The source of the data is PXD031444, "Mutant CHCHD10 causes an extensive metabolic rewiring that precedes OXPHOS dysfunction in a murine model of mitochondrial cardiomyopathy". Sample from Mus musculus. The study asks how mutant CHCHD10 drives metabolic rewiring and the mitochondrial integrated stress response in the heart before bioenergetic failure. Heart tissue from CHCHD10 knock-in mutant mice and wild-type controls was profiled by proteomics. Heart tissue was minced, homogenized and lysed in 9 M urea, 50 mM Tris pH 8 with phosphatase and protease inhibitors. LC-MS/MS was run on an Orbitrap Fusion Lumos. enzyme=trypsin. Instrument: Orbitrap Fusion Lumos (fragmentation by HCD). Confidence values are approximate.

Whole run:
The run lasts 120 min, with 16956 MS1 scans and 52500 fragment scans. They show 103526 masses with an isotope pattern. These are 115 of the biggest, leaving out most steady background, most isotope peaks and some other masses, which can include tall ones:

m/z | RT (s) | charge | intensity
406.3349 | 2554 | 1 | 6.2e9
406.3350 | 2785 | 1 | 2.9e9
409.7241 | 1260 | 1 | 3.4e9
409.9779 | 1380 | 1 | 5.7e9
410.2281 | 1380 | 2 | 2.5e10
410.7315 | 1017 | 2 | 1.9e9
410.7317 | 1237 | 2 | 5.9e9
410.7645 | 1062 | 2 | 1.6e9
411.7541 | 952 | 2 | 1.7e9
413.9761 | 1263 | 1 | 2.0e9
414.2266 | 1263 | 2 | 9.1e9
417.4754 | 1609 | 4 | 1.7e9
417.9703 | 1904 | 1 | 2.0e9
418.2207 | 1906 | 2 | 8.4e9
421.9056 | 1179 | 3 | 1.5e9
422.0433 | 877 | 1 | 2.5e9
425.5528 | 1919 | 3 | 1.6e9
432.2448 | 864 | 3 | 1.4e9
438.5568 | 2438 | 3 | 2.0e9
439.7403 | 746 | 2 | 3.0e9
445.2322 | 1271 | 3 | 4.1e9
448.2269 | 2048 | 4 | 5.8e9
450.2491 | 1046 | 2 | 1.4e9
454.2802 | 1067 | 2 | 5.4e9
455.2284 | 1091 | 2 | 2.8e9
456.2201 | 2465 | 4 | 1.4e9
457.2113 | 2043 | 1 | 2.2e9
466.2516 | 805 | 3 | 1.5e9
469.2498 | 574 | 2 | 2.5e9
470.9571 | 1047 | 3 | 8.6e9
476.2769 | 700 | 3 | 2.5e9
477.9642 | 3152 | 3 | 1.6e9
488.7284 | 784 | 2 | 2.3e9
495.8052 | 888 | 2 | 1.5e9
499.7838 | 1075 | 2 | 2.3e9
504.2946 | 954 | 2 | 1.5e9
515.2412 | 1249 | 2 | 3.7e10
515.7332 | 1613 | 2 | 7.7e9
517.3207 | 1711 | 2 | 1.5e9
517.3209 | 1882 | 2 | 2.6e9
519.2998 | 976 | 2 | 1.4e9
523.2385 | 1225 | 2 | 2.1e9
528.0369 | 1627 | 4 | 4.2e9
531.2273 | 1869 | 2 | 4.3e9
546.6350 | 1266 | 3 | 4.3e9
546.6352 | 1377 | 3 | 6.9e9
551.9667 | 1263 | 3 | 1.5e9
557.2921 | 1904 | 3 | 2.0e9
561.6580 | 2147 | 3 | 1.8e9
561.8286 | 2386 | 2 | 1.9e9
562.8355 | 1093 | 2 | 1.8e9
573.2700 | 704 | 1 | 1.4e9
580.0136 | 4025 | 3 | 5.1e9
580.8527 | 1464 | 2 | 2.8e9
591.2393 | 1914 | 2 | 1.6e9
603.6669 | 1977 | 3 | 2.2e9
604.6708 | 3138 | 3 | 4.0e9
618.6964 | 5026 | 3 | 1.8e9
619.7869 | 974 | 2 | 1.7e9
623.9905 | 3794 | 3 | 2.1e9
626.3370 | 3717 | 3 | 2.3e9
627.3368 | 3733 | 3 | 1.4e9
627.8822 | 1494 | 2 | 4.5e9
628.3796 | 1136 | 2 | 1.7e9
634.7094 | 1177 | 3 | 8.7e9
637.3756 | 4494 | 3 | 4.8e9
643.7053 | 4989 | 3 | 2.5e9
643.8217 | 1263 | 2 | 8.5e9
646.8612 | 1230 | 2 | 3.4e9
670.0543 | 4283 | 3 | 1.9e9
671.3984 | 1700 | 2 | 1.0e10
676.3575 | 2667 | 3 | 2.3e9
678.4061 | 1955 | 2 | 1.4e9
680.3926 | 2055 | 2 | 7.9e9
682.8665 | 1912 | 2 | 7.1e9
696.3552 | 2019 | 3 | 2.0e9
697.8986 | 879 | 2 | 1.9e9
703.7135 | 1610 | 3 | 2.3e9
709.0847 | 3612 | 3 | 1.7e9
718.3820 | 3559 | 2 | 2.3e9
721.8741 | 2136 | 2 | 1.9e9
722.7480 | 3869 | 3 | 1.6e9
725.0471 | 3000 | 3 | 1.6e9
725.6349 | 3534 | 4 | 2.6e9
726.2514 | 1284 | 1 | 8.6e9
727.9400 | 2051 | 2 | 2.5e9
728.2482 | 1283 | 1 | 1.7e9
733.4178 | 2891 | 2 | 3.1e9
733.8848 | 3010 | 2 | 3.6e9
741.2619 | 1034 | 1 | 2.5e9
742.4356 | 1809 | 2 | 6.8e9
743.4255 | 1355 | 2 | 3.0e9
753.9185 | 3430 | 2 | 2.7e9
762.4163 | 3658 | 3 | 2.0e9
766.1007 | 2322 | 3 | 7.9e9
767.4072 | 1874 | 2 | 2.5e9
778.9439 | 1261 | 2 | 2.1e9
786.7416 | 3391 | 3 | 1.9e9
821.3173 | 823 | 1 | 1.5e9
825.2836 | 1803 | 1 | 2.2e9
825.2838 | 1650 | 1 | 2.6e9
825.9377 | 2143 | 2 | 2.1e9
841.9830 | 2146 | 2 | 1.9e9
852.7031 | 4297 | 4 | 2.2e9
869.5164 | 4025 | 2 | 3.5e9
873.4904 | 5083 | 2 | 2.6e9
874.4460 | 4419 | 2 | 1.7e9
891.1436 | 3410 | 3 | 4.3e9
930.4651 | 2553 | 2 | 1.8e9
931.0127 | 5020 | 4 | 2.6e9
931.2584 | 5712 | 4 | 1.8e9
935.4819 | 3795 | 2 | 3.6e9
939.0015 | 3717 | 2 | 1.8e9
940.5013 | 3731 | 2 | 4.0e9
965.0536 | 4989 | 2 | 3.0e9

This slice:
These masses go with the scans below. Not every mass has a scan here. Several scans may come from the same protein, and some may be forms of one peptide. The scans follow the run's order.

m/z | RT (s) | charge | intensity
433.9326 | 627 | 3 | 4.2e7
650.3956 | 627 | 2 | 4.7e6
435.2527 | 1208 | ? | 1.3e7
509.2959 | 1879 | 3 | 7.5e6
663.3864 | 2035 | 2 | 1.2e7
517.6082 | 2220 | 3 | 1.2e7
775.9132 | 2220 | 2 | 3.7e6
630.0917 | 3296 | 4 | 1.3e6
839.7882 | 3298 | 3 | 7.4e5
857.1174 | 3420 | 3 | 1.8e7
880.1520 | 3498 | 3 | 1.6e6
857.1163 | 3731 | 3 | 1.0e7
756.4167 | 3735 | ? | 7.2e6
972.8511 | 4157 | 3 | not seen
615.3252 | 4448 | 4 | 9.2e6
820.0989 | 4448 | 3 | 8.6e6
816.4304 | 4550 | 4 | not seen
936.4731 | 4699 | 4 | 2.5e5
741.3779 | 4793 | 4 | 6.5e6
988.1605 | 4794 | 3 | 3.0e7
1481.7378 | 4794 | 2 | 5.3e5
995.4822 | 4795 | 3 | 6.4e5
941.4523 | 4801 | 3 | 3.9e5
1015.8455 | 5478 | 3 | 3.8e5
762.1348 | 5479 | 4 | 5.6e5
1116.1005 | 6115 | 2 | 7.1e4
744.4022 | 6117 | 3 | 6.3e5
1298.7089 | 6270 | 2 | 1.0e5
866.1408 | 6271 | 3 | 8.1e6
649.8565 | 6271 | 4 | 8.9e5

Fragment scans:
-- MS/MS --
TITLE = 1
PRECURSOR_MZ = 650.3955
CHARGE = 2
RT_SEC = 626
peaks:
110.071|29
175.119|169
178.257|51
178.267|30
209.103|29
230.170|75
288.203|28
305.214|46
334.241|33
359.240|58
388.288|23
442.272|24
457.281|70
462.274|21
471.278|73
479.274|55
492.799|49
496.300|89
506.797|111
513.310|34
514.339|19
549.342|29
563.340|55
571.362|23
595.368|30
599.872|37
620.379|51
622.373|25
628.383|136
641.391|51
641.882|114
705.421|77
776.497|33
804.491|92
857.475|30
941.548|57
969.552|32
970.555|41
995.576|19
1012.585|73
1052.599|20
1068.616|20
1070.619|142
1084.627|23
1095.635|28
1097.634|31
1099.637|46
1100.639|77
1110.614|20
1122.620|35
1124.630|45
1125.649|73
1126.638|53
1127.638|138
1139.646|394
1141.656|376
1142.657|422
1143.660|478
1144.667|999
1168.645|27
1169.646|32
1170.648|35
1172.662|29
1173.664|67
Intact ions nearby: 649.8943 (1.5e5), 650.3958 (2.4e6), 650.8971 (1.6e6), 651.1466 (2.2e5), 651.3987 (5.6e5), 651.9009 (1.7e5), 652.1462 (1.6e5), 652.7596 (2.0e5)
Identified fragments: y1+ at 175.119, parent-NH3++ at 641.882, b7++ at 506.797, b5+ at 804.491, y4+ at 496.300, b4+ at 705.421, b6++ at 471.278, b7+ at 1012.585, y3+ at 359.240, b6+ at 941.548, b8++ at 563.340, y4-NH3+ at 479.274, parent-H2O++ at 641.391, whole tag at 305.214, y8++ at 599.872, a5+ at 776.497, y5+ at 595.368, immonium H at 110.071, y2+ at 288.203, y7++ at 571.362, b6-H2O++ at 462.274, y6++ at 514.339
Proposed sequence: TGNK[TMTpro]VHAIR (confident, 99%)
Source protein: 2,4-dienoyl-CoA reductase [(3E)-enoyl-CoA-producing], mitochondrial (Decr1, Q9CQ62)

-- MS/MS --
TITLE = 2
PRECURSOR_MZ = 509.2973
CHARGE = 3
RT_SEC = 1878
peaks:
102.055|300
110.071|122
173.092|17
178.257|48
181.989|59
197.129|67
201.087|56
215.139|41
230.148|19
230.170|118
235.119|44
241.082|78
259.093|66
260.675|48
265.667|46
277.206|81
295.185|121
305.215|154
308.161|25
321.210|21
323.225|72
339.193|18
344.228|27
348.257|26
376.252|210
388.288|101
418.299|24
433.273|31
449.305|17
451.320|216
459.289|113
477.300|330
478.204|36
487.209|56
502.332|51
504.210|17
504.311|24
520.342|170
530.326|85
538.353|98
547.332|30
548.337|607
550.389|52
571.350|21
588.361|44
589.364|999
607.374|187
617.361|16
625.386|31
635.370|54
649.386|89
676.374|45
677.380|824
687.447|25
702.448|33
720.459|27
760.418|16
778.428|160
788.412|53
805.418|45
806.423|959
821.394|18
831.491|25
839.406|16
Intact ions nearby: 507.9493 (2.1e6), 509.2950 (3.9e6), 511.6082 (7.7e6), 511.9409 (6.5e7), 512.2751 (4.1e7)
Identified fragments: no assignments
Proposed sequence: unassigned

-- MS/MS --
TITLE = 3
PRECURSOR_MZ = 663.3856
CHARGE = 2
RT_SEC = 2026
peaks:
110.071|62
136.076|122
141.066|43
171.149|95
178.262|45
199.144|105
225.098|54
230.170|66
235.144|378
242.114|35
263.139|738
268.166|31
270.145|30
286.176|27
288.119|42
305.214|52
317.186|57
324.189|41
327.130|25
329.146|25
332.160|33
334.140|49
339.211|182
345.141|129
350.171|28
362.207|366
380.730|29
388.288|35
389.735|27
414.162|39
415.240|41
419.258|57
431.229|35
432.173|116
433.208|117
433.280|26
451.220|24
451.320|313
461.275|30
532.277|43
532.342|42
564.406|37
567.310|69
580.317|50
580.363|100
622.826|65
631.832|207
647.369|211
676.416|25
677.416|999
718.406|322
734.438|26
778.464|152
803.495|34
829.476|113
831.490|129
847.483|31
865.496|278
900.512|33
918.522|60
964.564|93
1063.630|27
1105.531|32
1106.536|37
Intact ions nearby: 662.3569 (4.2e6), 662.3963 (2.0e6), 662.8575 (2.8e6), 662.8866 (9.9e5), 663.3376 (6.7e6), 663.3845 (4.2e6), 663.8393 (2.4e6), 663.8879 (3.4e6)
Identified fragments: y3+ at 677.416, b2+ at 263.139, a2+ at 235.144, b3+ at 362.207, y1+ at 451.320, y5+ at 865.496, y4+ at 778.464, immonium Y at 136.076, VV internal at 199.144, y2+ at 580.363, VV-CO internal at 171.149, y6+ at 964.564, whole tag at 305.214, VVS-H2O internal at 268.166, y5-H2O+ at 847.483, b4+ at 461.275, y4-H2O++ at 380.730, VVS internal at 286.176, y7+ at 1063.630, y4++ at 389.735, a4+ at 433.280
Proposed sequence: YVVVSTPEK[TMTpro] (confident, 99%)
Source protein: Basigin (Bsg, P18572)

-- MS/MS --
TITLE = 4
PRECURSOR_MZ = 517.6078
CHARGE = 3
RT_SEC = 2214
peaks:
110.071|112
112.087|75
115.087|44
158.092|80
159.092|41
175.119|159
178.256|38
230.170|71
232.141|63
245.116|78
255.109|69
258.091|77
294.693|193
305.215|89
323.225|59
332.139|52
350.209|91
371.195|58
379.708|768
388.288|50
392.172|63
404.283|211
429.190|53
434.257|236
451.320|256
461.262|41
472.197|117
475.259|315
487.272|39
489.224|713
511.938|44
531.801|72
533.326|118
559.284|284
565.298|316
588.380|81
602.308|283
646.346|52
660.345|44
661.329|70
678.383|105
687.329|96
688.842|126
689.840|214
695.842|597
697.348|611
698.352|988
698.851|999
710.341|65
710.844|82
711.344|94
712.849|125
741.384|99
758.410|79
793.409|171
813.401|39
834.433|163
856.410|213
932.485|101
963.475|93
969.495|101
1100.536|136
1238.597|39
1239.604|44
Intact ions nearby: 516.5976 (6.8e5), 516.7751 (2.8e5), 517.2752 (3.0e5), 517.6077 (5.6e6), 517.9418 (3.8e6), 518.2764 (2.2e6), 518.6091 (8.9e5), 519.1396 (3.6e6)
Identified fragments: y6++ at 379.708, y4+ at 489.224, b2+ at 565.298, b5++ at 475.259, y9++ at 559.284, y5+ at 602.308, b1+ at 434.257, y7-NH3+ at 856.410, b4+ at 793.409, y1+ at 175.119, y9-NH3+ at 1100.536, y4-NH3+ at 472.197, b3+ at 678.383, b5-NH3+ at 932.485, y8-NH3+ at 969.495, y6-NH3+ at 741.384, whole tag at 305.215, y1-NH3+ at 158.092, y6+ at 758.410, y4++ at 245.116, PC[Carbamidomethyl] internal at 258.091, immonium R-NH3 at 112.087, b6++ at 531.801, y2+ at 232.141, y3+ at 392.172, y6-NH3++ at 371.195, b8++ at 660.345, parent-NH3+++ at 511.938
Proposed sequence: [TMTpro]-EMIDRIPC[Carbamidomethyl]GR (confident, 99%)
Source protein: 2,4-dienoyl-CoA reductase [(3E)-enoyl-CoA-producing], mitochondrial (Decr1, Q9CQ62)

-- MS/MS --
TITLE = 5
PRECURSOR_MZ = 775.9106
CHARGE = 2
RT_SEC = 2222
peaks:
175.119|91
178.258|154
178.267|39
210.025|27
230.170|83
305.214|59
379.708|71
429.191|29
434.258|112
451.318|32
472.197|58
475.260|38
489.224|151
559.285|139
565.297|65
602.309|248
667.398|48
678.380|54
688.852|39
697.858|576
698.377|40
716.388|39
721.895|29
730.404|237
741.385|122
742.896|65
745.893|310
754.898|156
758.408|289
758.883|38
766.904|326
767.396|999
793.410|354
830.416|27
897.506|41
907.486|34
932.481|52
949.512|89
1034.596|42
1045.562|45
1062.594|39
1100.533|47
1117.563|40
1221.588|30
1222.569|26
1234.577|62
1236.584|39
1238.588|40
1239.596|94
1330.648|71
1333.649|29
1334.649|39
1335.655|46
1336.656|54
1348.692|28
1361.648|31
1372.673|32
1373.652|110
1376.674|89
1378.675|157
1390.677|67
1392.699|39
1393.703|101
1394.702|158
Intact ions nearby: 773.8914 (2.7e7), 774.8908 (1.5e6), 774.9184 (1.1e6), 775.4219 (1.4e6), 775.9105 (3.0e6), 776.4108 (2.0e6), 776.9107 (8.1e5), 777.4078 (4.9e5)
Same neutral mass as scan 4, at another charge and at about the same time. Recurring here: scan 4's b4+, b5++, y1+, y4+, y5+, y6+, y6++ and y9++.
Identified fragments: parent-NH3++ at 767.396, b4+ at 793.410, parent-H2O++ at 766.904, y6+ at 758.408, y5+ at 602.309, y4+ at 489.224, y9++ at 559.285, y6-NH3+ at 741.385, b1+ at 434.258, y1+ at 175.119, b5+ at 949.512, y6++ at 379.708, b2+ at 565.297, whole tag at 305.214, y4-NH3+ at 472.197, b3+ at 678.380, b5-NH3+ at 932.481, y9-NH3+ at 1100.533, b6-NH3+ at 1045.562, a6+ at 1034.596, y9+ at 1117.563, b9++ at 688.852, b6+ at 1062.594, b5++ at 475.260
Proposed sequence: [TMTpro]-EMIDRIPC[Carbamidomethyl]GR (confident, 99%)
Source protein: 2,4-dienoyl-CoA reductase [(3E)-enoyl-CoA-producing], mitochondrial (Decr1, Q9CQ62)

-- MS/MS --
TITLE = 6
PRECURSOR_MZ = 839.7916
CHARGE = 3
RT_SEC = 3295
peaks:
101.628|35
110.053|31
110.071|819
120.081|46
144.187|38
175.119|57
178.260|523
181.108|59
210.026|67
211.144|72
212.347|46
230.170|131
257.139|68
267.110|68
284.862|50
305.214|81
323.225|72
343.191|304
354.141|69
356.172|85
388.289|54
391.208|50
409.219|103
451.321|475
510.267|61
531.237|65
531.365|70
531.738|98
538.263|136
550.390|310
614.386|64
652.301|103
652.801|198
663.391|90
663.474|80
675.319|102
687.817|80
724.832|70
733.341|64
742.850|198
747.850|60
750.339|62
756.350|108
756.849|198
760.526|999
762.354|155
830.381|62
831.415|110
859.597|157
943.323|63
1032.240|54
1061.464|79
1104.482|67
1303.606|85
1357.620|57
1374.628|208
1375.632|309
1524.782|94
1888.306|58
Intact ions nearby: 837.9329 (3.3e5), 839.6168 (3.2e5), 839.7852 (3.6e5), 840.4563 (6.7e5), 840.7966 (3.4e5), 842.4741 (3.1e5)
Identified fragments: y4+ at 760.526, immonium H at 110.071, y1+ at 451.321, y2+ at 550.390, b13+ iso1 at 1375.632, b13+ at 1374.628, b14++ iso1 at 756.849, y5+ at 859.597, b7+ at 762.354, b5+ at 538.263, b14++ at 756.350, b4+ at 409.219, b12++ at 652.301, b6+ at 675.319, AHF internal at 356.172, whole tag at 305.214, b13++ at 687.817, y3+ at 663.474, b10+ at 1061.464, PL internal at 211.144, SHE internal at 354.141, HE internal at 267.110, b10++ at 531.237, a5+ at 510.267, b4-H2O+ at 391.208, immonium F at 120.081
Proposed sequence: AISHEHSPSDLEAHFVPLVK[TMTpro] (fairly confident, 90%)
Source protein: Serine/threonine-protein phosphatase 2A 65 kDa regulatory subunit A alpha isoform (Ppp2r1a, Q76MZ3)

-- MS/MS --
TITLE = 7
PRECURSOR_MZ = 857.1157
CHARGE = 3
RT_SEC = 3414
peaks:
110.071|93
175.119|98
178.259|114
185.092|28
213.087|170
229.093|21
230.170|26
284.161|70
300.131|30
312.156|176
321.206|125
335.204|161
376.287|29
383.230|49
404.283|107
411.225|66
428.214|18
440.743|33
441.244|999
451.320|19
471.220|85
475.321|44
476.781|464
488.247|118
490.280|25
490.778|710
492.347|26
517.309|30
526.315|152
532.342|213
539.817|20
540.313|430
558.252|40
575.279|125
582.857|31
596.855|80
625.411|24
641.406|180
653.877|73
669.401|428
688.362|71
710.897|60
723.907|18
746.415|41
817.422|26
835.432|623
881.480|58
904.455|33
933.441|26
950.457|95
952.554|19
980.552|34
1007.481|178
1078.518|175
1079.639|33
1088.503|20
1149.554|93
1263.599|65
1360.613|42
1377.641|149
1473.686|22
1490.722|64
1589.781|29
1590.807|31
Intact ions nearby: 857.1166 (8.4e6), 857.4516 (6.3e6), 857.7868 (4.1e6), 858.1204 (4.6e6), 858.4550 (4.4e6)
Identified fragments: b6++ at 441.244, b7++ at 490.778, y7+ at 835.432, b8++ at 540.313, b4+ at 669.401, b3+ at 532.342, a4+ at 641.406, y9+ at 1007.481, PDV internal at 312.156, y10+ at 1078.518, PD internal at 213.087, b4++ at 335.204, y13+ at 1377.641, y5+ at 575.279, y4+ at 488.247, b1+ at 404.283, y1+ at 175.119, y8+ at 950.457, immonium H at 110.071, y11+ at 1149.554, y4-NH3+ at 471.220, b9++ at 596.855, b10++ at 653.877, y6+ at 688.362, PDVV internal at 411.225, y12+ at 1263.599, y14+ at 1490.722, b11++ at 710.897, b6+ at 881.480, b2+ at 475.321, y13-NH3+ at 1360.613, b12++ at 746.415, y5-NH3+ at 558.252, b7+ at 980.552, NNA internal at 300.131, a1+ at 376.287, y15+ at 1589.781, SP internal at 185.092, y7-H2O+ at 817.422, y8-NH3+ at 933.441, y14-NH3+ at 1473.686, NN internal at 229.093, a7+ at 952.554
Proposed sequence: [TMTpro]-VAGHPDVVINNAAGN[Deamidated]FISPSER (confident, 99%)
Source protein: 2,4-dienoyl-CoA reductase [(3E)-enoyl-CoA-producing], mitochondrial (Decr1, Q9CQ62)

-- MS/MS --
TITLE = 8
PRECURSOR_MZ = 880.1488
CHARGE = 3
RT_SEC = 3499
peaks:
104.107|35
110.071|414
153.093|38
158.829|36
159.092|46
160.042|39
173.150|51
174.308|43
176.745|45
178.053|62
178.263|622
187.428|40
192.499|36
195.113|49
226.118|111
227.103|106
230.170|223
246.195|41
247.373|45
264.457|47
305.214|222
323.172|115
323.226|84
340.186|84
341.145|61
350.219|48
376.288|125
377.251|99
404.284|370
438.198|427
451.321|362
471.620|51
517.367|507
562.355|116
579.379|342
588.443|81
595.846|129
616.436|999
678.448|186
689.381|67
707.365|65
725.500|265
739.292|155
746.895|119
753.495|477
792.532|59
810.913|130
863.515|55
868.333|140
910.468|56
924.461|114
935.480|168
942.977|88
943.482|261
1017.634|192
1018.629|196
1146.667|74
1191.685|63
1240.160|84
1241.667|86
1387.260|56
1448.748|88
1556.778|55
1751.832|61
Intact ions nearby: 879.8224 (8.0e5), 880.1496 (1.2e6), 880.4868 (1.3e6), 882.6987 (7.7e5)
Identified fragments: b3+ at 616.436, b2+ at 517.367, b4+ at 753.495, PPQD internal at 438.198, immonium H at 110.071, b1+ at 404.284, y1+ at 451.321, y2+ at 579.379, a4+ at 725.500, y14++ iso1 at 943.482, whole tag at 305.214, y6+ iso1 at 1018.629, y6+ at 1017.634, y3+ at 678.448, b12++ at 810.913, b8++ at 595.846, a1+ at 376.288, y2-NH3+ at 562.355, PPQ internal at 323.172, PQ internal at 226.118, EP internal at 227.103, b4++ at 377.251, y14++ at 942.977, PEL internal at 340.186, a3+ at 588.443, y7+ at 1146.667, PQD internal at 341.145, PP internal at 195.113, LVH internal at 350.219
Proposed sequence: [TMTpro]-VLVHPPQDGEDEPELVQK[TMTpro] via the M+1 peak (tentative, 50%); [TMTpro]-VLVHPPQ[Deamidated]DGEDEPELVQK[TMTpro] (doubtful, 15%)
Either deamidation, or the instrument picked a heavier isotope.
Source protein: ATP-dependent Clp protease proteolytic subunit, mitochondrial (Clpp, O88696), if the peptide is right

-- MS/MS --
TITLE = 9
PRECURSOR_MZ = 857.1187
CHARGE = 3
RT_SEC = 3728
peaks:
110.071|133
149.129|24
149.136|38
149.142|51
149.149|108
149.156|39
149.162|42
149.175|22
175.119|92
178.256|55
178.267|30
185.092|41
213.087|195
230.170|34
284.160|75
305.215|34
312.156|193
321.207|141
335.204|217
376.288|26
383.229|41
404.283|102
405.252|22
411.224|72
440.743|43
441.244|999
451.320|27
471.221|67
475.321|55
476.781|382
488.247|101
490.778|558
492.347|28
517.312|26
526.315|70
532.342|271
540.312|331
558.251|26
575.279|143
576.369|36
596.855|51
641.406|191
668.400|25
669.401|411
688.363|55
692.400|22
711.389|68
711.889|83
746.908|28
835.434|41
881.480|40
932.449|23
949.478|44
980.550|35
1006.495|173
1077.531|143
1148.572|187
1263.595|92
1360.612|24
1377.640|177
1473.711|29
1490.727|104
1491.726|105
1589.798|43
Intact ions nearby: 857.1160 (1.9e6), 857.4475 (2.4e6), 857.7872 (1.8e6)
Same precursor as scan 7, but 5 min later. A modification may sit on another residue here, which would move the fragments between the two sites. The peaks in common include that scan's y4+, y5+, y6+, y7+, y12+, y13+, y14+ and y15+.
Identified fragments: b6++ at 441.244, b7++ at 490.778, b4+ at 669.401, b8++ at 540.312, b3+ at 532.342, b4++ at 335.204, PD internal at 213.087, PDV internal at 312.156, a4+ at 641.406, y11+ at 1148.572, y13+ at 1377.640, y9+ at 1006.495, y10+ at 1077.531, y5+ at 575.279, immonium H at 110.071, y14+ iso1 at 1491.726, y14+ at 1490.727, b1+ at 404.283, y4+ at 488.247, y12+ at 1263.595, y1+ at 175.119, b11++ iso1 at 711.889, PDVV internal at 411.224, b11++ at 711.389, y4-NH3+ at 471.221, b2+ at 475.321, y6+ at 688.363, b9++ at 596.855, y8+ at 949.478, y15+ at 1589.798, SP internal at 185.092, y7+ at 835.434, b6+ at 881.480, b7+ at 980.550, whole tag at 305.215, y14-NH3+ at 1473.711, b12++ at 746.908, a1+ at 376.288, y5-NH3+ at 558.251, y13-NH3+ at 1360.612, y8-NH3+ at 932.449
Proposed sequence: [TMTpro]-VAGHPDVVINN[Deamidated]AAGNFISPSER (confident, 98%)
Source protein: 2,4-dienoyl-CoA reductase [(3E)-enoyl-CoA-producing], mitochondrial (Decr1, Q9CQ62)

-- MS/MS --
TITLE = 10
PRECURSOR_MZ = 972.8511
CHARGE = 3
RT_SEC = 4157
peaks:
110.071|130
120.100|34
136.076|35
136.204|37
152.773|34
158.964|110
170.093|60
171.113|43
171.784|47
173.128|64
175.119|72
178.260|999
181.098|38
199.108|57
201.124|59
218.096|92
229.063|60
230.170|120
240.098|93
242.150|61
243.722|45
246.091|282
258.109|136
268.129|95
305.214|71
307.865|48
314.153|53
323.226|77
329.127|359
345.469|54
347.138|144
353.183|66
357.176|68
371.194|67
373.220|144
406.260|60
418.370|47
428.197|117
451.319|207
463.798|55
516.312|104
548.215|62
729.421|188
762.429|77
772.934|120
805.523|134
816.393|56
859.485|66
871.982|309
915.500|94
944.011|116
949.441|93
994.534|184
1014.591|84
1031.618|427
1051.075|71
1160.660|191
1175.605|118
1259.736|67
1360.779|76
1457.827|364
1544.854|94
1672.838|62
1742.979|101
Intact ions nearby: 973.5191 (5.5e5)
Identified fragments: y6+ at 1031.618, y10+ at 1457.827, b3-H2O+ at 329.127, y13++ at 871.982, b2+ at 246.091, y7+ at 1160.660, y10++ at 729.421, y16++ at 994.534, b3+ at 347.138, y3+ at 373.220, EQ internal at 258.109, y4+ at 805.523, y11++ at 772.934, b4-H2O+ at 428.197, y15++ at 944.011, y6++ at 516.312, y11+ at 1544.854, y14++ at 915.500, EQ-H2O internal at 240.098, a2+ at 218.096, y6-NH3+ at 1014.591, y9+ at 1360.779, y1+ at 175.119, whole tag at 305.214, y17++ at 1051.075, VEQ internal at 357.176, y8+ at 1259.736, EQL internal at 371.194, EQL-H2O internal at 353.183, TV-CO internal at 173.128, QL internal at 242.150, b2-NH3+ at 229.063, TV internal at 201.124, PT internal at 199.108, b7+ at 816.393, PT-CO internal at 171.113, PT-H2O internal at 181.098
Proposed sequence: NMTVEQLLTGSPTSPTVEPEK[TMTpro]PTR (confident, 99%)
Source protein: (E3-independent) E2 ubiquitin-conjugating enzyme UBE2O (Ube2o, Q6ZPJ3)

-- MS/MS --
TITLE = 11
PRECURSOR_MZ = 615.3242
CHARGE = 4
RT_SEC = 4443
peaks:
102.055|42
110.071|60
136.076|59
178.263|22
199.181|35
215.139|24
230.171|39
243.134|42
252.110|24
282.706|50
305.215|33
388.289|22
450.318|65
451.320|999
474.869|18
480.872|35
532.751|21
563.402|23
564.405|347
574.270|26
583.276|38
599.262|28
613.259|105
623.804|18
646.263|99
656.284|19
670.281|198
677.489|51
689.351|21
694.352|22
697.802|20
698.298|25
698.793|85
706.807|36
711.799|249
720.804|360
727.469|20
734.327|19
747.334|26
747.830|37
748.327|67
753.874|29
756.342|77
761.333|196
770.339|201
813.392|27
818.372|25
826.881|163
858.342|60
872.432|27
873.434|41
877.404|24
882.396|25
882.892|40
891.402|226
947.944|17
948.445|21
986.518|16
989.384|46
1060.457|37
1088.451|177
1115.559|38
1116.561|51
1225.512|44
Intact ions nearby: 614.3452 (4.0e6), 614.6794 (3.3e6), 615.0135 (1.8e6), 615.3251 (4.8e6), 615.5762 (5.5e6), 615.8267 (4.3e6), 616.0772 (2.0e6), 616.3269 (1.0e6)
Identified fragments: y1+ at 451.320, b12++ at 720.804, y2+ at 564.405, b12-H2O++ at 711.799, b15++ at 891.402, b13++ at 770.339, b11++ at 670.281, b13-H2O++ at 761.333, b9+ at 1088.451, b14++ at 826.881, b10++ at 613.259, b5+ at 646.263, b7+ at 858.342, immonium H at 110.071, y3+ at 677.489, y2++ at 282.706, b8+ at 989.384, b10+ at 1225.512, immonium E at 102.055, LE internal at 243.134, b15-NH3++ at 882.892, a9+ at 1060.457, b12+++ at 480.872, whole tag at 305.215, b15-H2O++ at 882.396, b14-NH3++ at 818.372, LE-CO internal at 215.139, HN internal at 252.110, b16++ iso1 at 948.445, b16++ at 947.944
Proposed sequence: C[Carbamidomethyl]DVRDPDMVHNTVLELIK[TMTpro] (confident, 99%)
Source protein: 2,4-dienoyl-CoA reductase [(3E)-enoyl-CoA-producing], mitochondrial (Decr1, Q9CQ62)

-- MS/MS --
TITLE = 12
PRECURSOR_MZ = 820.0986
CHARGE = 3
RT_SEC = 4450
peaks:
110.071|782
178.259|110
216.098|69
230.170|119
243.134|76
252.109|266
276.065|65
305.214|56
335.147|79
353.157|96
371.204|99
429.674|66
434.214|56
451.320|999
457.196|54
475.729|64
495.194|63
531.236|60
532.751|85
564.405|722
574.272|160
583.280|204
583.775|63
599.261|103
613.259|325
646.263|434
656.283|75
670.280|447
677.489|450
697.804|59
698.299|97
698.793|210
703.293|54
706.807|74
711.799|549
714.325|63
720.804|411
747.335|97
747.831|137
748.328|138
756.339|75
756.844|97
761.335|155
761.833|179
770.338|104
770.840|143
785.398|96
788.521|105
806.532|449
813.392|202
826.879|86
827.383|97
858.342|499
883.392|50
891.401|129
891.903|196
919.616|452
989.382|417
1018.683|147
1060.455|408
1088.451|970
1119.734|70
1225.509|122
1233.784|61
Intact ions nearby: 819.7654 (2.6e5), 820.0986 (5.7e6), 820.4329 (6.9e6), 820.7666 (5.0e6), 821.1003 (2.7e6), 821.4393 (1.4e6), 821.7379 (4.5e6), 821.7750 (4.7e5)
The same neutral mass as scan 11, at another charge and at about the same time. Recurring here: that scan's b11++, b12++, b13++, b14++, b15++, y1+, y2+ and y3+.
Identified fragments: y1+ at 451.320, b9+ at 1088.451, immonium H at 110.071, y2+ at 564.405, b12-H2O++ at 711.799, b7+ at 858.342, y5+ at 919.616, y3+ at 677.489, y4+ at 806.532, b11++ at 670.280, b5+ at 646.263, b8+ at 989.382, b12++ at 720.804, a9+ at 1060.455, b10++ at 613.259, HN internal at 252.109, b15++ iso1 at 891.903, b13-NH3++ at 761.833, b13-H2O++ at 761.335, y6+ at 1018.683, b13++ iso1 at 770.840, b15++ at 891.401, b10+ at 1225.509, y4-H2O+ at 788.521, b13++ at 770.338, DVR internal at 371.204, b14++ iso1 at 827.383, HNT internal at 353.157, b14++ at 826.879, HNT-H2O internal at 335.147, LE internal at 243.134, y7+ at 1119.734, NT internal at 216.098, b7++ at 429.674, b2+ at 276.065, b8++ at 495.194, y8+ at 1233.784, b4+ at 531.236, whole tag at 305.214
Proposed sequence: C[Carbamidomethyl]DVRDPDMVHNTVLELIK[TMTpro] (confident, 99%)
Source protein: 2,4-dienoyl-CoA reductase [(3E)-enoyl-CoA-producing], mitochondrial (Decr1, Q9CQ62)

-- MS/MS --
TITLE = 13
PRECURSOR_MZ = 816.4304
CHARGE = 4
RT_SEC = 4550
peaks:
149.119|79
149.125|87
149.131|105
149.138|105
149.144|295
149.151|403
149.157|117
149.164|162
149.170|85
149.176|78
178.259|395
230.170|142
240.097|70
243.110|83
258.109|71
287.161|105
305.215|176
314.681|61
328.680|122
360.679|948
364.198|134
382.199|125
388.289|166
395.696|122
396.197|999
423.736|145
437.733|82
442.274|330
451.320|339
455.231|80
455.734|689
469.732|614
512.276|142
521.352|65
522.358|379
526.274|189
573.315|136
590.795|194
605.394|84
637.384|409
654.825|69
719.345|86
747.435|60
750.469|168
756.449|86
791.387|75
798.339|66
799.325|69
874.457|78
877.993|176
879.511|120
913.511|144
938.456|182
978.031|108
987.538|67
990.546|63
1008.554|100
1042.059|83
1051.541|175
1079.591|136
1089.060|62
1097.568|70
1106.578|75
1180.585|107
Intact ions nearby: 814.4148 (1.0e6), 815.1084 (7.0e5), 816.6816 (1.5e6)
Identified fragments: b4++ at 396.197, b3++ at 360.679, b5++ at 469.732, y3+ at 637.384, y2+ at 522.358, y1+ at 451.320, b1+ at 442.274, b7++ at 590.795, b6++ at 526.274, b5+ at 938.456, whole tag at 305.215, y10++ at 877.993, b6+ at 1051.541, y4+ at 750.469, y11++ at 913.511, y7+ at 1079.591, b2+ at 573.315, y5+ at 879.511, y12++ at 978.031, b7+ at 1180.585, b2++ at 287.161, y6+ at 1008.554, b9++ at 719.345, y8++ at 756.449, y13++ at 1042.059, b5-CH4SO+ at 874.457, b4+ at 791.387, y14++ at 1106.578, EQ internal at 258.109, EQ-H2O internal at 240.097, b8++ at 654.825, b6-CH4SO+ at 987.538, y6-H2O+ at 990.546, ANEK[TMTpro] internal at 747.435
Proposed sequence: [TMTpro]-HMM[Oxidation]AFIEQEANEK[TMTpro]AEEIDAK[TMTpro] (confident, 98%)
Source protein: V-type proton ATPase subunit E 1 (Atp6v1e1, P50518) (or a close relative)

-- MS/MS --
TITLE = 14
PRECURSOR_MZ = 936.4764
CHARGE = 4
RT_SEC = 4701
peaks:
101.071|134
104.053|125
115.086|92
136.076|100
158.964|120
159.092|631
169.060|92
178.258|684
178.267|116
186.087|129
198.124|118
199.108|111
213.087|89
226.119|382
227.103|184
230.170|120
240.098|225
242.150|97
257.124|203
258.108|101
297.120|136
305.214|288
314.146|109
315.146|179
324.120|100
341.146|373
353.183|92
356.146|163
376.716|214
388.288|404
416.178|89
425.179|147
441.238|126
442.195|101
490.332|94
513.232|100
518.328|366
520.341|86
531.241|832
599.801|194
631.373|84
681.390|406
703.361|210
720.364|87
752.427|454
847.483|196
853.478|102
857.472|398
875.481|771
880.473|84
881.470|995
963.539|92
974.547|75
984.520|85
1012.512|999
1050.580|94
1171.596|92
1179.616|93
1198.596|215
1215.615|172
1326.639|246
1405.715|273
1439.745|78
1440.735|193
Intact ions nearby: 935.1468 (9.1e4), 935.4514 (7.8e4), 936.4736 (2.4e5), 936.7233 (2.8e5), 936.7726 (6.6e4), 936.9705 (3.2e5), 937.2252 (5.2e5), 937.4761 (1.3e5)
Identified fragments: b7+ at 1012.512, b6+ at 881.470, y5+ at 531.241, PEESK[TMTpro] internal at 875.481, immonium W at 159.092, b5+ at 752.427, b4+ at 681.390, PQ internal at 226.119, PQD internal at 341.146, b3+ at 518.328, whole tag at 305.214, y10+ at 1405.715, b9+ at 1326.639, QE-H2O internal at 240.098, b8+ at 1198.596, y10++ at 703.361, QQ internal at 257.124, PE internal at 227.103, WQ internal at 315.146, PEE internal at 356.146, immonium Q at 101.071, QG internal at 186.087, immonium M at 104.053, PQ-CO internal at 198.124, PE-CO internal at 199.108, QQG internal at 314.146, a6+ at 853.478, PQDT internal at 442.195, QE internal at 258.108, y5-H2O+ at 513.232, immonium Y at 136.076, QL internal at 242.150, y7+ at 1050.580, a3+ at 490.332, y8+ at 1179.616, y6+ at 963.539, y4-H2O+ at 416.178, SK[TMTpro] internal at 520.341, a7+ at 984.520, b10+ at 1439.745
Proposed sequence: [TMTpro]-GGVYAEMWQLQQQGQETVPEESK[TMTpro]PQDTA (fairly confident, 90%)
Source protein: ATP-binding cassette sub-family B member 6 (Abcb6, Q9DC29)

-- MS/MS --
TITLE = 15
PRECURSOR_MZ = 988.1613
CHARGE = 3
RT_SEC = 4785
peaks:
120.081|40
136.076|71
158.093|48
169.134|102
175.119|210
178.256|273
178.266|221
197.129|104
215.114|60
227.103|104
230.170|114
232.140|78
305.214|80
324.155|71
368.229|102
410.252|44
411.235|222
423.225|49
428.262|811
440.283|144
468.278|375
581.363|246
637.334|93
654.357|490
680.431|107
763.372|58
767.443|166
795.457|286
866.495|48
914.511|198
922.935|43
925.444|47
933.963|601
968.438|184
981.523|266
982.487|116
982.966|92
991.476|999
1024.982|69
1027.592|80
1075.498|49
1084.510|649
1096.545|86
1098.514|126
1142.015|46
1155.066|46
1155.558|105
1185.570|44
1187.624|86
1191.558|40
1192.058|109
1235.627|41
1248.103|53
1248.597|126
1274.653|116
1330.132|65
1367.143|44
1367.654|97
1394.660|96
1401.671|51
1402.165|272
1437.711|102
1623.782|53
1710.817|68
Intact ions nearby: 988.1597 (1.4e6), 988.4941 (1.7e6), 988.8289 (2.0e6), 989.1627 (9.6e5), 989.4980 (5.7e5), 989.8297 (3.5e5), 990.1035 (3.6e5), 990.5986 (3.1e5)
Identified fragments: y17++ at 991.476, y4+ at 428.262, y19++ at 1084.510, y16++ at 933.963, y6+ at 654.357, b1+ at 468.278, b4+ at 795.457, b6+ at 981.523, b2+ at 581.363, y4-NH3+ at 411.235, y1+ at 175.119, y8+ at 914.511, b14++ at 968.438, y7+ at 767.443, a1+ at 440.283, y22++ iso1 at 1248.597, b16++ at 1098.514, y11+ at 1274.653, parent-NH3+++ at 982.487, y21++ iso1 at 1192.058, b3+ at 680.431, b17++ iso1 at 1155.558, PE internal at 227.103, PV internal at 197.129, PV-CO internal at 169.134, y12+ at 1437.711, y6-NH3+ at 637.334, y17-NH3++ at 982.966, b7+ at 1096.545, y10+ at 1187.624, y9+ at 1027.592, whole tag at 305.214, y2+ at 232.140, immonium Y at 136.076, PEP internal at 324.155, b15++ at 1024.982, y15+ at 1710.817, y2-NH3+ at 215.114, b11++ at 763.372, y22++ at 1248.103, y14+ at 1623.782, y19-H2O++ at 1075.498, PEPV internal at 423.225, y1-NH3+ at 158.093, b5+ at 866.495, y16-NH3++ at 925.444, y20++ at 1142.015, b17++ at 1155.066, y4-H2O+ at 410.252, b8-NH3+ at 1235.627, immonium F at 120.081, y21++ at 1191.558
Proposed sequence: [TMTpro]-YIVDADDRSGEYSC[Carbamidomethyl]IFLPEPVGR (confident, 99%)
Source protein: Basigin (Bsg, P18572)

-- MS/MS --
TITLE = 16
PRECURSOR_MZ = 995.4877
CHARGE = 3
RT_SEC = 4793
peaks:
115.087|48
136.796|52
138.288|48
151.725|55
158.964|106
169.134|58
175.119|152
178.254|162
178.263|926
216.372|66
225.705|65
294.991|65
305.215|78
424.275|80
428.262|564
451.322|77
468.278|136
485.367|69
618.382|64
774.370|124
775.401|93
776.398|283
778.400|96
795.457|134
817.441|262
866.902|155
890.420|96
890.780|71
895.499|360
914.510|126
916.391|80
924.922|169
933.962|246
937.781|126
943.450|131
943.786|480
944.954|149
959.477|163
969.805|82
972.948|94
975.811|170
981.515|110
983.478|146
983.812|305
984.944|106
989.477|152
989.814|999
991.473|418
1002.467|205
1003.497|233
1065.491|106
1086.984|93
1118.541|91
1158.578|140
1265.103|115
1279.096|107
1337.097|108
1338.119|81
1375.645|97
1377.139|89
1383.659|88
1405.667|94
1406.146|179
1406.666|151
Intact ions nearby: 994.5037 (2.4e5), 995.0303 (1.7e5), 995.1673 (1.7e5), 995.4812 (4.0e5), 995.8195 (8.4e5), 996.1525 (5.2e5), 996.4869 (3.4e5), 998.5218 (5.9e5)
Identified fragments: parent-NH3+++ at 989.814, y4+ at 428.262, y17++ at 991.473, b4+ at 817.441, y16++ at 933.962, b6+ at 1003.497, parent-H2O+++ at 989.477, y1+ at 175.119, b1+ at 468.278, y8+ at 914.510, b11++ at 774.370, b19++ at 1279.096, b22++ at 1405.667, whole tag at 305.215
Proposed sequence: [TMTpro]-YIVDADDRSGEYSC[Carbamidomethyl]IFLPEPVGR with a sodium ion in place of a proton (+21.982 Da) (unlocalised) (tentative, 40%)
Source protein: Basigin (Bsg, P18572), if the peptide is right

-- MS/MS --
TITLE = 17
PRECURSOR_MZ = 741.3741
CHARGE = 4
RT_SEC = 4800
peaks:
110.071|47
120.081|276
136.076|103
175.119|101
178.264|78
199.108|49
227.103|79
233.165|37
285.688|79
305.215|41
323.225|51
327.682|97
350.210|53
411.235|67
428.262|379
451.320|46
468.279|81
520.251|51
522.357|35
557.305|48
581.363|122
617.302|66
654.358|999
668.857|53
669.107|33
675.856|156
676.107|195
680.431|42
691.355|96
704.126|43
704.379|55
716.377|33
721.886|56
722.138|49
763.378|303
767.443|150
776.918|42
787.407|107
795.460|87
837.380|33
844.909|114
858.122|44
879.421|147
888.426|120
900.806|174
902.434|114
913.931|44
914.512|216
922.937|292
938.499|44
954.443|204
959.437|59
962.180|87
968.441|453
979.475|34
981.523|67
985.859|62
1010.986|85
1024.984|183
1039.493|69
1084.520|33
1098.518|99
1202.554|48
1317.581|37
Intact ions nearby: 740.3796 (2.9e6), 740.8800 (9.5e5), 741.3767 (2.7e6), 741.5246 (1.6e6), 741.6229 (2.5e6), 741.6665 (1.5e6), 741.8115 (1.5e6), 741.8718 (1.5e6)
Same neutral mass as scan 15, in a different charge state and at about the same time. Recurring here: scan 15's b14++, b15++, b16++, y1+, y4+, y6+, y7+ and y8+.
Identified fragments: y6+ at 654.358, b14++ at 968.441, y4+ at 428.262, b11++ at 763.378, immonium F at 120.081, y8+ at 914.512, b15++ at 1024.984, y7+ at 767.443, b13-H2O++ at 879.421, b2+ at 581.363, b13++ at 888.426, b12++ at 844.909, immonium Y at 136.076, y1+ at 175.119, b16++ at 1098.518, y6++ at 327.682, b4+ at 795.460, b1+ at 468.279, PE internal at 227.103, y4-NH3+ at 411.235, b6+ at 981.523, b14-H2O++ at 959.437, PE-CO internal at 199.108, y5+ at 557.305, b3+ at 680.431, whole tag at 305.215
Proposed sequence: [TMTpro]-YIVDADDRSGEYSC[Carbamidomethyl]IFLPEPVGR (confident, 99%)
Source protein: Basigin (Bsg, P18572)

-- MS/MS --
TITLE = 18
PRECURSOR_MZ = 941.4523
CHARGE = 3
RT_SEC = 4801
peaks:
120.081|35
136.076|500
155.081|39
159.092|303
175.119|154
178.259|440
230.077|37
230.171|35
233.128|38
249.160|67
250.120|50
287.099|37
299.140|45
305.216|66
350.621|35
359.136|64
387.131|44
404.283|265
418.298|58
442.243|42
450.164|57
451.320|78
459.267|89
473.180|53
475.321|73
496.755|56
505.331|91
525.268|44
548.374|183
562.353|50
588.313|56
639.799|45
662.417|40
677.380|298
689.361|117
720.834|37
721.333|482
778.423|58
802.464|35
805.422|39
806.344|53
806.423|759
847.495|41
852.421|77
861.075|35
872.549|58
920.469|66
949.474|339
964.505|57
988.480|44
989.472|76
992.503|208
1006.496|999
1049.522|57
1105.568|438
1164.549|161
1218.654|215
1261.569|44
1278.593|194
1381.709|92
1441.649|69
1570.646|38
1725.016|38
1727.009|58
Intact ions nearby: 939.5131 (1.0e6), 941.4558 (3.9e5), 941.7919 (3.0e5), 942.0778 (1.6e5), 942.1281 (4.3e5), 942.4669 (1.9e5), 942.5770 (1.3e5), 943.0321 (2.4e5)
Identified fragments: y9+ at 1006.496, b5+ at 806.423, immonium Y at 136.076, y10+ at 1105.568, y8+ at 949.474, immonium W at 159.092, b4+ at 677.380, b1+ at 404.283, y11+ at 1218.654, b6+ at 992.503, b9+ at 1278.593, b8+ at 1164.549, y1+ at 175.119, y6+ at 689.361, y12+ at 1381.709, b2+ at 505.331, y4+ at 459.267, y7+ at 852.421, y9-NH3+ at 989.472, b10+ at 1441.649, whole tag at 305.216, WGD internal at 359.136, a5+ at 778.423, GDNY internal at 450.164, b7+ at 1049.522, a6+ at 964.505, y5+ at 588.313, WGDN internal at 473.180, b3+ at 562.353, b9-NH3+ at 1261.569, y9-H2O+ at 988.480, y4-NH3+ at 442.243, GP internal at 155.081, DN internal at 230.077, GDN internal at 287.099
Proposed sequence: [TMTpro]-VTGDEWGDNYYLVGPYTEQGVR (fairly confident, 90%)
Source protein: Glycogen [starch] synthase, muscle (Gys1, Q9Z1E4)

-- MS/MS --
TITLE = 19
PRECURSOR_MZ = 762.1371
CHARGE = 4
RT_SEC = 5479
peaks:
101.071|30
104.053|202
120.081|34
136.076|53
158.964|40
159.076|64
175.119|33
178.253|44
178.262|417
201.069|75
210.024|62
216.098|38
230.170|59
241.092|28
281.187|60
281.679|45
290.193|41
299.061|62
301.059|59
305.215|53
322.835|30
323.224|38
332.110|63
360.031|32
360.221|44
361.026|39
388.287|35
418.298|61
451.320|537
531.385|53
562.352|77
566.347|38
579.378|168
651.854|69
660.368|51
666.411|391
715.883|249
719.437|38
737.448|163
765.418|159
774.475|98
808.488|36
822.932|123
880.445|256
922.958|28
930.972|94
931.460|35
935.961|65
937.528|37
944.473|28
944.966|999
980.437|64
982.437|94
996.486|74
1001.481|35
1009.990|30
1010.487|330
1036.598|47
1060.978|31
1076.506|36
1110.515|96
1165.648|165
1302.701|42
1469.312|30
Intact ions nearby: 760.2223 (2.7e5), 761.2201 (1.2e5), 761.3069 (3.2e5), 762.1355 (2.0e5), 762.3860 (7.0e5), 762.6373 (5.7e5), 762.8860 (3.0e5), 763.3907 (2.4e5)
Identified fragments: b13++ at 944.966, y1+ at 451.320, y3+ at 666.411, b14++ at 1010.487, b12++ at 880.445, b9++ at 715.883, immonium M at 104.053, y2+ at 579.378, b7+ at 1165.648, y4+ at 737.448, b10++ at 765.418, b11++ at 822.932, b4+ at 774.475, b16-H2O++ at 1110.515, y2-NH3+ at 562.352, b8++ at 651.854, b13-H2O++ at 935.961, SA internal at 159.076, b1+ at 418.298, whole tag at 305.215, immonium Y at 136.076, b2+ at 531.385, b6+ at 1036.598, y2-NH3++ at 281.679, y4-H2O++ at 360.221, b8+ at 1302.701, y2++ at 290.193, y4-H2O+ at 719.437, SQ internal at 216.098, b5+ at 937.528, y5+ at 808.488, b14-H2O++ at 1001.481, immonium Q at 101.071
Proposed sequence: [TMTpro]-ILQDYVEHQVDDEMMSAASQK[TMTpro] (confident, 99%)
Source protein: Asparagine synthetase [glutamine-hydrolyzing] (Asns, Q61024)

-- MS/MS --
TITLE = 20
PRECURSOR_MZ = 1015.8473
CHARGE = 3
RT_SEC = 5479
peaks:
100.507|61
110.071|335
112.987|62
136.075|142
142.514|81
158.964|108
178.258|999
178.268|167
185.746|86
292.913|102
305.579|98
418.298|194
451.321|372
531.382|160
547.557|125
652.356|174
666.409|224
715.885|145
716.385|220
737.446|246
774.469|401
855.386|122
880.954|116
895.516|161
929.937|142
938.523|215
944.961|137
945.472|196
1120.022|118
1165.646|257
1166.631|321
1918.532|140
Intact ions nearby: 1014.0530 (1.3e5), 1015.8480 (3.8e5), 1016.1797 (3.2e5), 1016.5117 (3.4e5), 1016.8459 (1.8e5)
Same neutral mass as scan 19, in a different charge state and at about the same time. Recurring here: scan 19's b2+, b4+, b7+, b9++, b13++, y1+, y3+ and y4+.
Identified fragments: b4+ at 774.469, y1+ at 451.321, immonium H at 110.071, b7+ at 1165.646, y4+ at 737.446, y3+ at 666.409, b9++ iso1 at 716.385, b1+ at 418.298, y6+ at 895.516, b2+ at 531.382, b9++ at 715.885, immonium Y at 136.075, b13++ at 944.961
Proposed sequence: [TMTpro]-ILQDYVEHQVDDEMMSAASQK[TMTpro] (confident, 99%)
Source protein: Asparagine synthetase [glutamine-hydrolyzing] (Asns, Q61024)

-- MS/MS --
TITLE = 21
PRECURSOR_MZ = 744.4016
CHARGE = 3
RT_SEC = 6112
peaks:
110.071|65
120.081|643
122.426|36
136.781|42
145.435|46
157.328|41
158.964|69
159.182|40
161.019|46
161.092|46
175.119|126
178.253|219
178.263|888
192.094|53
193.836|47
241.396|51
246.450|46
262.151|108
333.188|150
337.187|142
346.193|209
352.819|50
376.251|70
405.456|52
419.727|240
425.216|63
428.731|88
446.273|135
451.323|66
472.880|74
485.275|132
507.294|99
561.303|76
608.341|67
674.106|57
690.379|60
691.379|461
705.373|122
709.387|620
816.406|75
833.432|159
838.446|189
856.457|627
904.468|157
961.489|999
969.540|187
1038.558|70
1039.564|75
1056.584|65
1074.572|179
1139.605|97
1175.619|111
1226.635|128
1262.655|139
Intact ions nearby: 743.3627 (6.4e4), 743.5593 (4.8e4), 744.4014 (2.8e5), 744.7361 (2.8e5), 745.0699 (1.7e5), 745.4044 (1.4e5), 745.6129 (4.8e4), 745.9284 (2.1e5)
Identified fragments: y9+ at 961.489, immonium F at 120.081, b5+ at 856.457, b4+ at 709.387, b4-H2O+ at 691.379, b5-H2O+ at 838.446, b6+ at 969.540, y10+ at 1074.572, y7+ at 833.432, y8+ at 904.468, y3+ at 333.188, y12+ at 1262.655, y4+ at 446.273, y1+ at 175.119, y6+ at 705.373, y11+ at 1175.619, y2+ at 262.151, b2+ at 507.294, b8-H2O+ at 1139.605, y7-NH3+ at 816.406, b7-H2O+ iso1 at 1039.564, b1+ at 376.251, b7-H2O+ at 1038.558, b3+ at 608.341
Proposed sequence: [TMTpro]-AMTTFLSTLGAQC[Carbamidomethyl]VIASR (confident, 99%)
Source protein: 2,4-dienoyl-CoA reductase [(3E)-enoyl-CoA-producing], mitochondrial (Decr1, Q9CQ62)

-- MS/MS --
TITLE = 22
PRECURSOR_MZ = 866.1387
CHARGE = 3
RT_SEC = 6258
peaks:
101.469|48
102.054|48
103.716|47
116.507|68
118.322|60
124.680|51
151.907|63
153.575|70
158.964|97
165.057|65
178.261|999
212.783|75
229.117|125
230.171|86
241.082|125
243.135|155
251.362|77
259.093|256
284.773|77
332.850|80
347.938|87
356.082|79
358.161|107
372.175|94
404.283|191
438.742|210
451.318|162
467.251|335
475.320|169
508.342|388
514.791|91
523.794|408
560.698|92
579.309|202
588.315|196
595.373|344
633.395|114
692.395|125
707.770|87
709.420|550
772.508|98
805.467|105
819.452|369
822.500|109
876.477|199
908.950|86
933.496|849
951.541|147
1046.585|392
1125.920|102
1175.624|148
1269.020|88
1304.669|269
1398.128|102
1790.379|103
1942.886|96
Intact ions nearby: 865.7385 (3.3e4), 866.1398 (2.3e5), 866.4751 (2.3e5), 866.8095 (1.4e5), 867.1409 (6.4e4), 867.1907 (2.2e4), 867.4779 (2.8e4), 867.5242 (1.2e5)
Identified fragments: b8+ at 933.496, y4+ at 709.420, b9+ at 1046.585, y2+ at 508.342, b6+ at 819.452, y3+ at 595.373, b11+ at 1304.669, EE internal at 259.093, b7+ at 876.477, b1+ at 404.283, b2+ at 475.320, y1+ at 451.318, LE internal at 243.135, b10+ at 1175.624, y6+ at 951.541, y4-NH3+ at 692.395, EE-H2O internal at 241.082, VE internal at 229.117, b4+ at 633.395, y5+ at 822.500, VEE internal at 358.161, y5-NH3+ at 805.467, LEE internal at 372.175, immonium E at 102.054
Proposed sequence: [TMTpro]-VAGTGEGGLEELVEELNSGK[TMTpro] (confident, 99%)
Source protein: Drebrin-like protein (Dbnl, Q62418)

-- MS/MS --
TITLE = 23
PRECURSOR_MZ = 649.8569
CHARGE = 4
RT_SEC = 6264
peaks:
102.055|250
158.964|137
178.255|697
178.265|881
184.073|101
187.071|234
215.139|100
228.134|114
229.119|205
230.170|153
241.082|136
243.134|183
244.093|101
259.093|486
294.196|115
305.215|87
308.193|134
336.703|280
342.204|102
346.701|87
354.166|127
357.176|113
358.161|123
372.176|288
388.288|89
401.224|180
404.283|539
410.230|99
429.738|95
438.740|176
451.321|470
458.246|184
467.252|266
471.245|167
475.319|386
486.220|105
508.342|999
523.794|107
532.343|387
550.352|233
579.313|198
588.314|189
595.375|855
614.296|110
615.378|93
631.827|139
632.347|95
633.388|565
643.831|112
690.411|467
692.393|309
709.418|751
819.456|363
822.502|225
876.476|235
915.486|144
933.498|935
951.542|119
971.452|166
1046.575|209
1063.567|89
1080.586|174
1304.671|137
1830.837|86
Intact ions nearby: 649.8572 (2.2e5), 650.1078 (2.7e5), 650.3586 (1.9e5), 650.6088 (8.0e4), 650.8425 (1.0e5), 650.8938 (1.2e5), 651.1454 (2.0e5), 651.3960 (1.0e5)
The same neutral mass as scan 22, in a different charge state and at about the same time. The peaks in common include scan 22's b9+, b11+, y1+, y2+, y3+, y4+, y5+ and y6+.
Identified fragments: y2+ at 508.342, b8+ at 933.498, y3+ at 595.375, y4+ at 709.418, b4+ at 633.388, b1+ at 404.283, EE internal at 259.093, y1+ at 451.321, b5+ at 690.411, b3+ at 532.343, b2+ at 475.319, b6+ at 819.456, y4-NH3+ at 692.393, LEE internal at 372.176, immonium E at 102.055, b7+ at 876.476, GE internal at 187.071, y5+ at 822.502, b9+ at 1046.575, VE internal at 229.119, LE internal at 243.134, y7+ at 1080.586, EELV internal at 471.245, b8-H2O+ at 915.486, b11+ at 1304.671, EE-H2O internal at 241.082, LEE-H2O internal at 354.166, VEE internal at 358.161, y6+ at 951.542, LN internal at 228.134, ELN internal at 357.176, EELN internal at 486.220, ELV internal at 342.204, GEG internal at 244.093, LE-CO internal at 215.139, b4-H2O+ at 615.378, y7-NH3+ at 1063.567, whole tag at 305.215, y4-NH3++ at 346.701
Proposed sequence: [TMTpro]-VAGTGEGGLEELVEELNSGK[TMTpro] (confident, 99%)
Source protein: Drebrin-like protein (Dbnl, Q62418)

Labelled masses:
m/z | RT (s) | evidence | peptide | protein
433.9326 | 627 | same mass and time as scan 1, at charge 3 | TGNK[TMTpro]VHAIR | Decr1
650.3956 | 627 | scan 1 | TGNK[TMTpro]VHAIR | Decr1
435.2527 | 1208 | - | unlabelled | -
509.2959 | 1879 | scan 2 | unlabelled | -
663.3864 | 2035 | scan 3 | YVVVSTPEK[TMTpro] | Bsg
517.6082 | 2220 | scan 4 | [TMTpro]-EMIDRIPC[Carbamidomethyl]GR | Decr1
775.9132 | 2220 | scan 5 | [TMTpro]-EMIDRIPC[Carbamidomethyl]GR | Decr1
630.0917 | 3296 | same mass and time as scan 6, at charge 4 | AISHEHSPSDLEAHFVPLVK[TMTpro] | Ppp2r1a
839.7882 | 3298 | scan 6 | AISHEHSPSDLEAHFVPLVK[TMTpro] | Ppp2r1a
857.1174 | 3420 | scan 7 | [TMTpro]-VAGHPDVVINNAAGN[Deamidated]FISPSER | Decr1
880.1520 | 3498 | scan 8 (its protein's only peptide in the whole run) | [TMTpro]-VLVHPPQDGEDEPELVQK[TMTpro] via the M+1 peak (only a guess) | Clpp, if the peptide is right (rests on one peptide)
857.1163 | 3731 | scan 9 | [TMTpro]-VAGHPDVVINN[Deamidated]AAGNFISPSER | Decr1
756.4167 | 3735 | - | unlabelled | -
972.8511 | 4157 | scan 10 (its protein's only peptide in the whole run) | NMTVEQLLTGSPTSPTVEPEK[TMTpro]PTR | Ube2o (rests on one peptide)
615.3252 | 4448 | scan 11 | C[Carbamidomethyl]DVRDPDMVHNTVLELIK[TMTpro] | Decr1
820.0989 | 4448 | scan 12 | C[Carbamidomethyl]DVRDPDMVHNTVLELIK[TMTpro] | Decr1
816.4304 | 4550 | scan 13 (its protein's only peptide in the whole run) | [TMTpro]-HMM[Oxidation]AFIEQEANEK[TMTpro]AEEIDAK[TMTpro] | Atp6v1e1 (or a close relative) (rests on one peptide)
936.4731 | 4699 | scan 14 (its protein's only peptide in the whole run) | [TMTpro]-GGVYAEMWQLQQQGQETVPEESK[TMTpro]PQDTA | Abcb6 (rests on one peptide)
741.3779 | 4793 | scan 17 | [TMTpro]-YIVDADDRSGEYSC[Carbamidomethyl]IFLPEPVGR | Bsg
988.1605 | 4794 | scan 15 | [TMTpro]-YIVDADDRSGEYSC[Carbamidomethyl]IFLPEPVGR | Bsg
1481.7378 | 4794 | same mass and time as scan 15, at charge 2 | [TMTpro]-YIVDADDRSGEYSC[Carbamidomethyl]IFLPEPVGR | Bsg
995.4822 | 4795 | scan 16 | [TMTpro]-YIVDADDRSGEYSC[Carbamidomethyl]IFLPEPVGR plus a sodium ion in place of a proton (+21.982 Da), site not determined (only a guess) | Bsg, if the peptide is right
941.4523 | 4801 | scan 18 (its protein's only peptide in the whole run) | [TMTpro]-VTGDEWGDNYYLVGPYTEQGVR | Gys1 (rests on one peptide)
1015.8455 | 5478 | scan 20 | [TMTpro]-ILQDYVEHQVDDEMMSAASQK[TMTpro] | Asns
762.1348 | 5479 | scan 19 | [TMTpro]-ILQDYVEHQVDDEMMSAASQK[TMTpro] | Asns
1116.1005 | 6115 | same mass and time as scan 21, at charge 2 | [TMTpro]-AMTTFLSTLGAQC[Carbamidomethyl]VIASR | Decr1
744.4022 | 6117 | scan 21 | [TMTpro]-AMTTFLSTLGAQC[Carbamidomethyl]VIASR | Decr1
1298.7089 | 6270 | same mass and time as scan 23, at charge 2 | [TMTpro]-VAGTGEGGLEELVEELNSGK[TMTpro] | Dbnl
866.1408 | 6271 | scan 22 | [TMTpro]-VAGTGEGGLEELVEELNSGK[TMTpro] | Dbnl
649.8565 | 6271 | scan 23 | [TMTpro]-VAGTGEGGLEELVEELNSGK[TMTpro] | Dbnl

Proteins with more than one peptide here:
- Scans 1, 4, 5, 7, 9, 11, 12 and 21: 5 peptides of 2,4-dienoyl-CoA reductase [(3E)-enoyl-CoA-producing], mitochondrial (Decr1, Q9CQ62). These scans cover residues 74-91, 107-155 and 261-270 of its 335 residues.
- Scans 3, 15 and 17: 2 peptides of Basigin (Bsg, P18572). These scans cover residues 190-212 and 278-286 of its 389 residues. Scan 16 may belong here too.